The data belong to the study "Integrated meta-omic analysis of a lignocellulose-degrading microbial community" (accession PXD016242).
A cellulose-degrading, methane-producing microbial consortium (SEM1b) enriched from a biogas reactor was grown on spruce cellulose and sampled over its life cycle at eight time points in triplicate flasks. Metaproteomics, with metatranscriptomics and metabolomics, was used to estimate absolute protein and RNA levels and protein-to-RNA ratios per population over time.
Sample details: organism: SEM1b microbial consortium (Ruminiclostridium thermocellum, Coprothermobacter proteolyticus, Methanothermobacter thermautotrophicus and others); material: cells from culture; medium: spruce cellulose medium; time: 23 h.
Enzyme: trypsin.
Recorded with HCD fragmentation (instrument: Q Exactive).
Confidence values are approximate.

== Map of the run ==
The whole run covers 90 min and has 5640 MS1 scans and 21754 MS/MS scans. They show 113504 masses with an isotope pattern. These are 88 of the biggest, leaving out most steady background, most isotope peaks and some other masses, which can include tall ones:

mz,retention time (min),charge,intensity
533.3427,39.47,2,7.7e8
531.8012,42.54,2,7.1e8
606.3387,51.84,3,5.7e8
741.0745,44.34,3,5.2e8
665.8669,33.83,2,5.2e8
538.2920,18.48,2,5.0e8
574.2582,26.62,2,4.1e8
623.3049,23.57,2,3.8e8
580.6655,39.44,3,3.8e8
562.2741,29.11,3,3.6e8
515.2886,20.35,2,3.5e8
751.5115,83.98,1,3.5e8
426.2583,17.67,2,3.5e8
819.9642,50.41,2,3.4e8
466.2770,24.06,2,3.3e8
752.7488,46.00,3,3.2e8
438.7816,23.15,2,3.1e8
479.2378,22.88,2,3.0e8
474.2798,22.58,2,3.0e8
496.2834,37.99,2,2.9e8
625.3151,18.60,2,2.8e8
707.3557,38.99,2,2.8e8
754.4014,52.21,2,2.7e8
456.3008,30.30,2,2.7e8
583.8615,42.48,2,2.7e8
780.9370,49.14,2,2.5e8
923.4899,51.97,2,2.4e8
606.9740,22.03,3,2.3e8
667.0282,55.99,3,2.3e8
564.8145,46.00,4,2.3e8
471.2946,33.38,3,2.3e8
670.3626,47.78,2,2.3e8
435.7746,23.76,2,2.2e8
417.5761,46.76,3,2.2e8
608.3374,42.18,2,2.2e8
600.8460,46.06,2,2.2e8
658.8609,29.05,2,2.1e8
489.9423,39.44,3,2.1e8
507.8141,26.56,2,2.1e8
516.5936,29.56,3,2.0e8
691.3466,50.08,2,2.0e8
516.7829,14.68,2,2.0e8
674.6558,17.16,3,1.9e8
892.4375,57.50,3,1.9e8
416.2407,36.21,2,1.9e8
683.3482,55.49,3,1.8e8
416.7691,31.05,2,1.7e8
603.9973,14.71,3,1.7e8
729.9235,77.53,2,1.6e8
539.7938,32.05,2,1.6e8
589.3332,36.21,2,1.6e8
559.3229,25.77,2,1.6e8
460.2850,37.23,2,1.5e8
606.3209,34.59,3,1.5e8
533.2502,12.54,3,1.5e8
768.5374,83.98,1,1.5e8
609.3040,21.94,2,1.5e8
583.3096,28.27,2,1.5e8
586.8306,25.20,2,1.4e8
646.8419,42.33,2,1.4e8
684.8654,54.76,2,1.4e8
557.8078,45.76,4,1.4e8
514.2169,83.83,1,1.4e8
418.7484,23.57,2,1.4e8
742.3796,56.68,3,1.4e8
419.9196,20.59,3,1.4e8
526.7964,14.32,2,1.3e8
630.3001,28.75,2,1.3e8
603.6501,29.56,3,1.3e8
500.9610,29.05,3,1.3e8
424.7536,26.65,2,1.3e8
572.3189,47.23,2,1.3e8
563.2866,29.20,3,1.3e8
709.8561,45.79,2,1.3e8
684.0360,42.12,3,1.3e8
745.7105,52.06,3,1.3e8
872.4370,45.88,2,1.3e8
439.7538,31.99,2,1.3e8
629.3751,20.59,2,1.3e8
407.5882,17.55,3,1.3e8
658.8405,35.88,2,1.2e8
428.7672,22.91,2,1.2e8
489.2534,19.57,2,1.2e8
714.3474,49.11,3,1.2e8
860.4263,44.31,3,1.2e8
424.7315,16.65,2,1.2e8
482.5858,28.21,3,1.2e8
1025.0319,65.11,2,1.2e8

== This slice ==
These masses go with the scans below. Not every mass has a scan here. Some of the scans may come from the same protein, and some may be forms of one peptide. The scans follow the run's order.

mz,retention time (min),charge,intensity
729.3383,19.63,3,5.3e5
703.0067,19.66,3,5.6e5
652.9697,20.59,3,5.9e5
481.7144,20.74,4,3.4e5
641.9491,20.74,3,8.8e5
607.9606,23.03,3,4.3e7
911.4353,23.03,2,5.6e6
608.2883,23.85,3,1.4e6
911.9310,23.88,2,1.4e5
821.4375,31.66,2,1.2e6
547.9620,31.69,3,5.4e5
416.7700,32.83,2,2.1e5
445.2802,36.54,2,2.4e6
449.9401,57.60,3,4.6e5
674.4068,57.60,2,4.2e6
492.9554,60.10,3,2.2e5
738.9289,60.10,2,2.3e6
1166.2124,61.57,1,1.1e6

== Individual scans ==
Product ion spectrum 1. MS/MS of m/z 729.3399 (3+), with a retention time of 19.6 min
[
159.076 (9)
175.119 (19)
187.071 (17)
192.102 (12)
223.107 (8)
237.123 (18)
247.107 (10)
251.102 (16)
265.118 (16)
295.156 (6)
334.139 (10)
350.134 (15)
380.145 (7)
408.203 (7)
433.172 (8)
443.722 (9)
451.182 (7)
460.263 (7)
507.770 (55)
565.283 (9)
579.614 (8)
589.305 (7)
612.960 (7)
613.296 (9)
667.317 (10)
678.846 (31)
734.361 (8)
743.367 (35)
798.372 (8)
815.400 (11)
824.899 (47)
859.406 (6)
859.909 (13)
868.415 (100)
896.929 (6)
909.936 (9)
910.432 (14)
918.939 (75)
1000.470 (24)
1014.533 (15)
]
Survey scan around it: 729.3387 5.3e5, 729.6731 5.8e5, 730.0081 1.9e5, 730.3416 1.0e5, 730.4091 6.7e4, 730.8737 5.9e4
Marked peaks: a_2 = 159.08; y_1 = 175.12; b_2 = 187.07; internal SY-CO = 223.11; internal YT-CO = 237.12; internal YT-H2O = 247.11; internal SY = 251.10; internal YT = 265.12; y_4++ = 295.16; b_3 = 350.13; internal N[+0.9840]YT = 380.15; y_6++ = 408.20; b_4-H2O = 433.17; y_7++ = 443.72; b_4 = 451.18; y_3 = 460.26; y_8++ = 507.77; y_9++ = 565.28; y_4 = 589.31; y_15+++ = 612.96; y_15+++ isotope = 613.30; y_16+++ = 667.32; y_11++ = 678.85; y_12-H2O++ = 734.36; y_12++ = 743.37; y_6-NH3 = 798.37; y_6 = 815.40; y_13++ = 824.90; y_14-H2O++ = 859.41; y_14-NH3++ = 859.91; y_14++ = 868.42; y_15-H2O++ = 909.94; y_15-NH3++ = 910.43; y_15++ = 918.94; y_16++ = 1000.47; y_8 = 1014.53
ID: AN[+0.9840]YTSYENIDKAPEERER
P(correct): 95%

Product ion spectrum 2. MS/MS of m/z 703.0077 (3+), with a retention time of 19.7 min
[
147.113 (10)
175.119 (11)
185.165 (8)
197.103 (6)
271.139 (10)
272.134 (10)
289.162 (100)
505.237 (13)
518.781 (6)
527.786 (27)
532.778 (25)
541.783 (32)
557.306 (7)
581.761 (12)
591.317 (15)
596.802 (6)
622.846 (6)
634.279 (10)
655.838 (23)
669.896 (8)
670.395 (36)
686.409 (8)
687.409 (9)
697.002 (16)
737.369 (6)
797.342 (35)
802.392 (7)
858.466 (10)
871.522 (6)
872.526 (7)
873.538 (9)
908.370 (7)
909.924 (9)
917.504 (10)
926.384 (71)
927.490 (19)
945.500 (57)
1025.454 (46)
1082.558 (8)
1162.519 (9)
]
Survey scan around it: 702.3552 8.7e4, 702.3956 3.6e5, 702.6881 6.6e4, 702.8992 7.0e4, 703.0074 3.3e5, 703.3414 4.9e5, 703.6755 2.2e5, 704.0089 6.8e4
Marked peaks: y_1 = 175.12; y_2-NH3 = 272.13; y_2 = 289.16; y_4 = 505.24; b_10-H2O++ = 532.78; b_10++ = 541.78; b_5 = 557.31; y_9++ = 581.76; b_11++ = 591.32; y_5 = 634.28; b_12++ = 655.84; b_6 = 670.40; precursor-H2O+++ = 697.00; b_13++ = 737.37; y_6 = 797.34; b_8 = 858.47; y_7-H2O = 908.37; b_16++ = 909.92; a_9 = 917.50; y_7 = 926.38; b_9-H2O = 927.49; b_9 = 945.50; y_8 = 1025.45; b_10 = 1082.56; y_9 = 1162.52
ID: ERGITISTSHVEYETDNR
P(correct): 98%

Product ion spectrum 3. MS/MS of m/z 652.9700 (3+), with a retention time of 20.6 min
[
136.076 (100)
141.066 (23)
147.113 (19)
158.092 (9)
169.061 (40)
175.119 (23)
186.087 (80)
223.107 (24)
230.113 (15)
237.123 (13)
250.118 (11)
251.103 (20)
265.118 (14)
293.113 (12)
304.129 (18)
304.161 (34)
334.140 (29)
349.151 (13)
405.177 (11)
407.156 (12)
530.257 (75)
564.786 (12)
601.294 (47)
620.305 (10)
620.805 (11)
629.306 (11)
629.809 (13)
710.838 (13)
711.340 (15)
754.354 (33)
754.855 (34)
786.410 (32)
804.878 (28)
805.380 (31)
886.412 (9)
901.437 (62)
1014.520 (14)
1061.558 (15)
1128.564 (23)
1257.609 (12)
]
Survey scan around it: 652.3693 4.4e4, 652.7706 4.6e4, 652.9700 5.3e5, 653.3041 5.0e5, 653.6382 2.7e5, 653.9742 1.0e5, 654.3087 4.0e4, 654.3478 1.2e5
Marked peaks: imm(Y) = 136.08; a_2 = 158.09; b_2-NH3 = 169.06; y_1 = 175.12; b_2 = 186.09; internal SY-CO = 223.11; internal YT-CO = 237.12; internal SY = 251.10; internal YT = 265.12; internal YE = 293.11; y_2 = 304.16; b_3 = 349.15; internal YEN = 407.16; y_4 = 530.26; y_9++ = 564.79; y_5 = 601.29; y_10-H2O++ = 620.31; y_10-H2O++ isotope = 620.81; y_10++ = 629.31; y_10++ isotope = 629.81; y_11++ = 710.84; y_11++ isotope = 711.34; y_12++ = 754.35; y_12++ isotope = 754.86; y_6 = 786.41; y_13++ = 804.88; y_13++ isotope = 805.38; y_14++ = 886.41; y_7 = 901.44; y_8 = 1014.52; y_9 = 1128.56; y_10 = 1257.61
ID: ANYTSYENIDK[+57.0215]APEER
P(correct): 90%

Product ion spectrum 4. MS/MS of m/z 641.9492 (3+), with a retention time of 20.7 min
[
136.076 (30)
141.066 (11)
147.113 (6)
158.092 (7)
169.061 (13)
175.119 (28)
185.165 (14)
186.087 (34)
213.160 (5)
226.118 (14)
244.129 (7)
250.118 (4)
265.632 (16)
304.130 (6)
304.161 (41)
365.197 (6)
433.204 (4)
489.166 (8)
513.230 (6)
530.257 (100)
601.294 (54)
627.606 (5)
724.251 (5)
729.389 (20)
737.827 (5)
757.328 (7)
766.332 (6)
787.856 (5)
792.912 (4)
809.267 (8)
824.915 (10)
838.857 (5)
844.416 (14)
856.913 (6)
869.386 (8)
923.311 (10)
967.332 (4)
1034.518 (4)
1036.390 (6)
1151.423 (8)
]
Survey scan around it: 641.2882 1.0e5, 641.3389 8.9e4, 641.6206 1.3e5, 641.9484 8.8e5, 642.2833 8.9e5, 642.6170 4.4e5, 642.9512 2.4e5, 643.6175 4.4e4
Compared with scan 3, this peptide measures about 33.06 Da lighter. The peaks in common include that scan's b_2, y_1, y_2, y_4 and y_5. Shifted by that mass, divided by the ion's charge: scan 3's y_12++ to 737.83.
Marked peaks: imm(Y) = 136.08; a_2 = 158.09; b_2-NH3 = 169.06; y_1 = 175.12; b_2 = 186.09; internal DK = 244.13; y_4++ = 265.63; y_2 = 304.16; y_6++ = 365.20; y_3 = 433.20; y_4-NH3 = 513.23; y_4 = 530.26; y_5 = 601.29; y_6 = 729.39; y_12++ = 737.83; y_7 = 844.42; b_8 = 967.33
ID: ANYTSYENIDKAPEER + an aluminium ion in place of three protons (+23.958 Da) (site open)
P(correct): 90%

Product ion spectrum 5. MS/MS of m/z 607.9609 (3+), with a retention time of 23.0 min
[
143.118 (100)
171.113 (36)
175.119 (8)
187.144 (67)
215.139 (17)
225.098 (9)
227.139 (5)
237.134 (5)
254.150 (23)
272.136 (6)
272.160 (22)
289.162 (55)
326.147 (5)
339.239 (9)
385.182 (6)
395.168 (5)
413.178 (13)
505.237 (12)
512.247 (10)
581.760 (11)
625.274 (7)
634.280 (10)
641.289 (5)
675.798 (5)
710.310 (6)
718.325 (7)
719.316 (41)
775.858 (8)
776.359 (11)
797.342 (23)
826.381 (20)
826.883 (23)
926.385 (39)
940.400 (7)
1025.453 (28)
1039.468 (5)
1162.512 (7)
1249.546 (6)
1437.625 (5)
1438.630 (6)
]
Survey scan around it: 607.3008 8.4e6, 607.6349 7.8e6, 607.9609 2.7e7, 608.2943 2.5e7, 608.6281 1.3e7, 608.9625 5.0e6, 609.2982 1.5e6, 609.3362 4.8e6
Against scan 2, the neutral mass is about 285.14 Da lighter. Shared peaks include that scan's y_2, y_4, y_5, y_6, y_7, y_8, y_9 and y_9++. Moved by the same mass: scan 2's b_5 to 272.16 (b_3 here).
Marked peaks: a_2 = 143.12; b_2 = 171.11; y_1 = 175.12; internal IT-CO = 187.14; internal IT = 215.14; internal SH = 225.10; internal HV = 237.13; b_3-H2O = 254.15; y_2-NH3 = 272.14; b_3 = 272.16; y_2 = 289.16; internal TSH = 326.15; internal STSH = 413.18; y_4 = 505.24; y_9++ = 581.76; y_10++ = 625.27; y_5 = 634.28; y_11++ = 675.80; y_12-H2O++ = 710.31; y_12++ = 719.32; y_13++ = 775.86; y_13++ isotope = 776.36; y_6 = 797.34; y_14++ = 826.38; y_14++ isotope = 826.88; y_7 = 926.39; y_8 = 1025.45; y_9 = 1162.51; y_10 = 1249.55; y_12 = 1437.63; y_12 isotope = 1438.63
ID: GITISTSHVEYETDNR
P(correct): 99%

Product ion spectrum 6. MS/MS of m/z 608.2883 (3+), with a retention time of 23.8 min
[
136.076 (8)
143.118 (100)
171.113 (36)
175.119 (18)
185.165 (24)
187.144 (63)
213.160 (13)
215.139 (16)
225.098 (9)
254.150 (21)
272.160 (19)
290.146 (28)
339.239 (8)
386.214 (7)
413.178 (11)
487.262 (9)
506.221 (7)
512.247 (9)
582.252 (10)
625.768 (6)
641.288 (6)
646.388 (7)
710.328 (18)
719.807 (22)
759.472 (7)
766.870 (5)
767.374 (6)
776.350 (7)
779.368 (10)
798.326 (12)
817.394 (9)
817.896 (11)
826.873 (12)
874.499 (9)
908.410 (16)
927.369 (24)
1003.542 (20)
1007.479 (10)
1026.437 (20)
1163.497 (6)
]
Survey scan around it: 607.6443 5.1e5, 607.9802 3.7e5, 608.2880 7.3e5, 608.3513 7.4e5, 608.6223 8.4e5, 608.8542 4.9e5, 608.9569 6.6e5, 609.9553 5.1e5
Against scan 5, this peptide measures about 0.98 Da heavier. Shared peaks include scan 5's b_2, b_3 and y_1. Shifted by that mass: scan 5's y_2 to 290.15, y_4 to 506.22, y_6 to 798.33, y_7 to 927.37, y_8 to 1026.44.
Marked peaks: imm(Y) = 136.08; a_2 = 143.12; b_2 = 171.11; y_1 = 175.12; internal IT-CO = 187.14; internal IT = 215.14; internal SH = 225.10; b_3-H2O = 254.15; b_3 = 272.16; y_2 = 290.15; internal STSH = 413.18; y_4 = 506.22; y_9++ = 582.25; y_10++ = 625.77; y_12++ = 719.81; y_13++ = 776.35; y_6 = 798.33; y_14++ = 826.87; y_7 = 927.37; y_8 = 1026.44; y_9 = 1163.50
ID: GITISTSHVEYETDN[+0.9840]R
P(correct): 99%

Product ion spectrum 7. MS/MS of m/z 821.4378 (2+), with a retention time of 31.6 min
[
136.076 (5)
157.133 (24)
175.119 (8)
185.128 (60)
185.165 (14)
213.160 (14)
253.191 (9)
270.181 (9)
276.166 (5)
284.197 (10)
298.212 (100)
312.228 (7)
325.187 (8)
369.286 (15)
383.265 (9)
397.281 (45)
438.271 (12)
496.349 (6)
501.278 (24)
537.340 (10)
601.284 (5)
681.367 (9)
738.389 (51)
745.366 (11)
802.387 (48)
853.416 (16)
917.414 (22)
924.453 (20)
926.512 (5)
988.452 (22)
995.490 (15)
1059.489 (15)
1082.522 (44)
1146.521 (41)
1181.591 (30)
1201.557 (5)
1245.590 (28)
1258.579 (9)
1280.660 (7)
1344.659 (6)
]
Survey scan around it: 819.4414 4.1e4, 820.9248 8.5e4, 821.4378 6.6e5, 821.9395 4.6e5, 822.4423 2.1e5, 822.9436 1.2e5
Marked peaks: a_2 = 157.13; y_1 = 175.12; b_2 = 185.13; internal LV-CO = 185.17; internal LV = 213.16; y_2 = 276.17; b_3 = 298.21; internal LVV = 312.23; a_4 = 369.29; b_4 = 397.28; b_5 = 496.35; y_4 = 501.28; y_6-CH4SO = 681.37; y_7-CH4SO = 738.39; y_6 = 745.37; y_7 = 802.39; y_8-CH4SO = 853.42; y_8 = 917.41; y_9-CH4SO = 924.45; y_9 = 988.45; y_10-CH4SO = 995.49; y_10 = 1059.49; y_11-CH4SO = 1082.52; y_11 = 1146.52; y_12-CH4SO = 1181.59; y_12 = 1245.59; y_13-CH4SO = 1280.66; y_13 = 1344.66
ID: AILVVSAADGPM[+15.9949]PQTR
P(correct): 98%

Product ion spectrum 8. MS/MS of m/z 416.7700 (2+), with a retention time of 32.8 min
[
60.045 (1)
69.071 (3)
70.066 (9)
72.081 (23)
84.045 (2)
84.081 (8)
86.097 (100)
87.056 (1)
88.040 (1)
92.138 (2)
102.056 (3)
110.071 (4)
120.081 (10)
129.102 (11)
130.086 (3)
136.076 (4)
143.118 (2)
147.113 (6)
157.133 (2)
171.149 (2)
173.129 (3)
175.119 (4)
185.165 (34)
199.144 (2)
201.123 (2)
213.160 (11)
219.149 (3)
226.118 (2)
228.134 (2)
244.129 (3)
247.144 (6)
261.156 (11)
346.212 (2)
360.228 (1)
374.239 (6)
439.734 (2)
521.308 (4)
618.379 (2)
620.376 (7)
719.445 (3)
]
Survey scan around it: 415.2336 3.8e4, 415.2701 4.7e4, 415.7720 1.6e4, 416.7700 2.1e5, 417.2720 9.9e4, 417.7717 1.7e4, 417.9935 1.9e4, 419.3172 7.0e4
Marked peaks: imm(V) = 72.08; imm(K-NH3) = 84.08; imm(L/I) = 86.10; imm(N) = 87.06; imm(F) = 120.08; y_1-H2O = 129.10; y_1-NH3 = 130.09; y_1 = 147.11; internal VV-CO = 171.15; a_2 = 185.17; internal VV = 199.14; b_2 = 213.16; internal VF-CO = 219.15; internal LN = 228.13; y_2-NH3 = 244.13; internal VF = 247.14; y_2 = 261.16; internal VVF = 346.21; y_6++ = 360.23; y_3 = 374.24; y_4 = 521.31; y_5 = 620.38; y_6 = 719.45
ID: IVVFLNK
P(correct): 99%

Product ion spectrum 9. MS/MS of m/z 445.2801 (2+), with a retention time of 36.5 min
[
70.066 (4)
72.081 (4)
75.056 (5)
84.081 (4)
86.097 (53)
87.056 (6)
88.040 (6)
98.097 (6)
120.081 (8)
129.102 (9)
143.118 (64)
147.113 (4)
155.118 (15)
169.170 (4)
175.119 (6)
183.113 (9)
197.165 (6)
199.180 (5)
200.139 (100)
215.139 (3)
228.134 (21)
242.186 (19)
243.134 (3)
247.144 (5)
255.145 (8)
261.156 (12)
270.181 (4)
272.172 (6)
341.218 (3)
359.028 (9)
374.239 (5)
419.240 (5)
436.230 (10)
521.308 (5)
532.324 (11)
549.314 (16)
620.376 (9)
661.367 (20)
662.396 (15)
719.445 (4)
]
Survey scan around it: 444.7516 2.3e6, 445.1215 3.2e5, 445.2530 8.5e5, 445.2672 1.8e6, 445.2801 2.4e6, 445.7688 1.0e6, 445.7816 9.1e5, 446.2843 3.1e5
Against scan 8, this peptide measures about 57.02 Da heavier. Recurring here: scan 8's y_1, y_2, y_3, y_4, y_5 and y_6. Shifted by that mass: that scan's b_2 to 270.18.
Marked peaks: imm(V) = 72.08; imm(K-NH3) = 84.08; imm(L/I) = 86.10; imm(N) = 87.06; imm(F) = 120.08; y_1-H2O = 129.10; a_1 = 143.12; y_1 = 147.11; a_2 = 242.19; y_2 = 261.16; b_2 = 270.18; y_3 = 374.24; y_4 = 521.31; y_5 = 620.38; y_6 = 719.45
ID: [+57.0215]-IVVFLNK
P(correct): 75%

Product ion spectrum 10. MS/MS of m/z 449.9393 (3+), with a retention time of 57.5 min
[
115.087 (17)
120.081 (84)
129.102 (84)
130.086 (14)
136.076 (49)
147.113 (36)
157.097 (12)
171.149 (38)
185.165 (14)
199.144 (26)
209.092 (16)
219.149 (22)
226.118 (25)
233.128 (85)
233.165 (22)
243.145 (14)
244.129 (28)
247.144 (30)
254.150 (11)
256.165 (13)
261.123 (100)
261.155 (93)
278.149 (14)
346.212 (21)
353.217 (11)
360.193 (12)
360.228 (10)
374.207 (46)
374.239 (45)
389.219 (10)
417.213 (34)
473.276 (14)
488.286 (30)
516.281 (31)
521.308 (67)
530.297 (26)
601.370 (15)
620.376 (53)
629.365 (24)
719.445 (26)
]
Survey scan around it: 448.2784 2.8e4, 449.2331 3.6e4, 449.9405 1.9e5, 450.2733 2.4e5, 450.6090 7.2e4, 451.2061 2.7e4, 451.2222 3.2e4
Relative to scan 8, this peptide measures about 515.27 Da heavier. Recurring here: scan 8's y_1, y_2, y_3, y_4, y_5, y_6 and y_6++.
Marked peaks: imm(F) = 120.08; a_2 = 129.10; y_1-NH3 = 130.09; imm(Y) = 136.08; y_1 = 147.11; b_2 = 157.10; internal VV-CO = 171.15; internal VV = 199.14; internal VF-CO = 219.15; internal PY-CO = 233.13; y_2-H2O = 243.15; y_2-NH3 = 244.13; internal VF = 247.14; internal GVP = 254.15; b_3 = 256.17; internal PY = 261.12; y_2 = 261.16; internal VVF = 346.21; b_4 = 353.22; internal VPY = 360.19; y_6++ = 360.23; internal PYI = 374.21; y_3 = 374.24; internal GVPY = 417.21; internal VPYI = 473.28; a_5 = 488.29; b_5 = 516.28; y_4 = 521.31; a_6 = 601.37; y_5 = 620.38; b_6 = 629.37; y_6 = 719.45
ID: VGVPYIVVFLNK
P(correct): 99%

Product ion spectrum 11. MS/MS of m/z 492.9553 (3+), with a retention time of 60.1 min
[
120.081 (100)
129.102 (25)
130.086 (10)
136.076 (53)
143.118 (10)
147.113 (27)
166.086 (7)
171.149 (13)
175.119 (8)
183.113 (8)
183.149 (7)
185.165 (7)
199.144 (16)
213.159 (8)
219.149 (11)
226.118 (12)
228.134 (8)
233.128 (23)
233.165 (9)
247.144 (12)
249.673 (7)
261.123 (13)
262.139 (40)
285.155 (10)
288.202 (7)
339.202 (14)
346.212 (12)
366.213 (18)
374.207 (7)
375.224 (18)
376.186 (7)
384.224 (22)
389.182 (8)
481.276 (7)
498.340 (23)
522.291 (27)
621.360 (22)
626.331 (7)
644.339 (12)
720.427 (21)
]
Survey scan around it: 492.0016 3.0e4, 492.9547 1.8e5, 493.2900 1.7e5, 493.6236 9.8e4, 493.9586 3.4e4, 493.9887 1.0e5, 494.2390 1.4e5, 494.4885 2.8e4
Marked peaks: imm(F) = 120.08; y_1-H2O = 129.10; y_1-NH3 = 130.09; imm(Y) = 136.08; y_1 = 147.11; internal VV-CO = 171.15; internal IV-CO = 185.17; internal VV = 199.14; internal IV = 213.16; internal VF-CO = 219.15; b_2 = 228.13; internal PY-CO = 233.13; internal VF = 247.14; internal PY = 261.12; y_2 = 262.14; b_3 = 285.16; internal VVF = 346.21; b_4-H2O = 366.21; internal PYI = 374.21; y_3 = 375.22; internal FLN[+0.9840] = 376.19; b_4 = 384.22; b_5 = 481.28; y_4 = 522.29; y_5 = 621.36; b_6-H2O = 626.33; b_6 = 644.34; y_6 = 720.43
ID: QVGVPYIVVFLN[+0.9840]K
P(correct): 99%

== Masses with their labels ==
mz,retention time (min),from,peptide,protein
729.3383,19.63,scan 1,AN[+0.9840]YTSYENIDKAPEERER,tuf
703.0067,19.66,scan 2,ERGITISTSHVEYETDNR,tuf
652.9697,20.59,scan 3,ANYTSYENIDK[+57.0215]APEER,tuf
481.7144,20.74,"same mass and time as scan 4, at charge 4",ANYTSYENIDKAPEER + an aluminium ion in place of three protons (+23.958 Da) (site open),tuf
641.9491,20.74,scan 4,ANYTSYENIDKAPEER + an aluminium ion in place of three protons (+23.958 Da) (site open),tuf
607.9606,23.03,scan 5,GITISTSHVEYETDNR,tuf
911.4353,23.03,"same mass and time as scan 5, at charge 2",GITISTSHVEYETDNR,tuf
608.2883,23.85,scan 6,GITISTSHVEYETDN[+0.9840]R,tuf
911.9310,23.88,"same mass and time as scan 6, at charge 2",GITISTSHVEYETDN[+0.9840]R,tuf
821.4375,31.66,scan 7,AILVVSAADGPM[+15.9949]PQTR,tuf
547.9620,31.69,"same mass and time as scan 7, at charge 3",AILVVSAADGPM[+15.9949]PQTR,tuf
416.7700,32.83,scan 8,IVVFLNK,tuf
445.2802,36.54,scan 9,[+57.0215]-IVVFLNK (uncertain),"tuf, if the peptide is right"
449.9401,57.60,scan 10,VGVPYIVVFLNK,tuf
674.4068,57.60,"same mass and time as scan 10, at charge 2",VGVPYIVVFLNK,tuf
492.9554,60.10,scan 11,QVGVPYIVVFLN[+0.9840]K,tuf
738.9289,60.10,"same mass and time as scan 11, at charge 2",QVGVPYIVVFLN[+0.9840]K,tuf
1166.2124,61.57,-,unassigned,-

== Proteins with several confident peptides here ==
- Scans 1, 2, 3, 4, 5, 6, 7, 8, 10 and 11: 8 peptides of Elongation factor Tu (tuf, A3DJ00, Acetivibrio thermocellus). These scans cover residues 42-75, 102-117 and 125-137 of its 400 residues. Scan 9 may belong here too.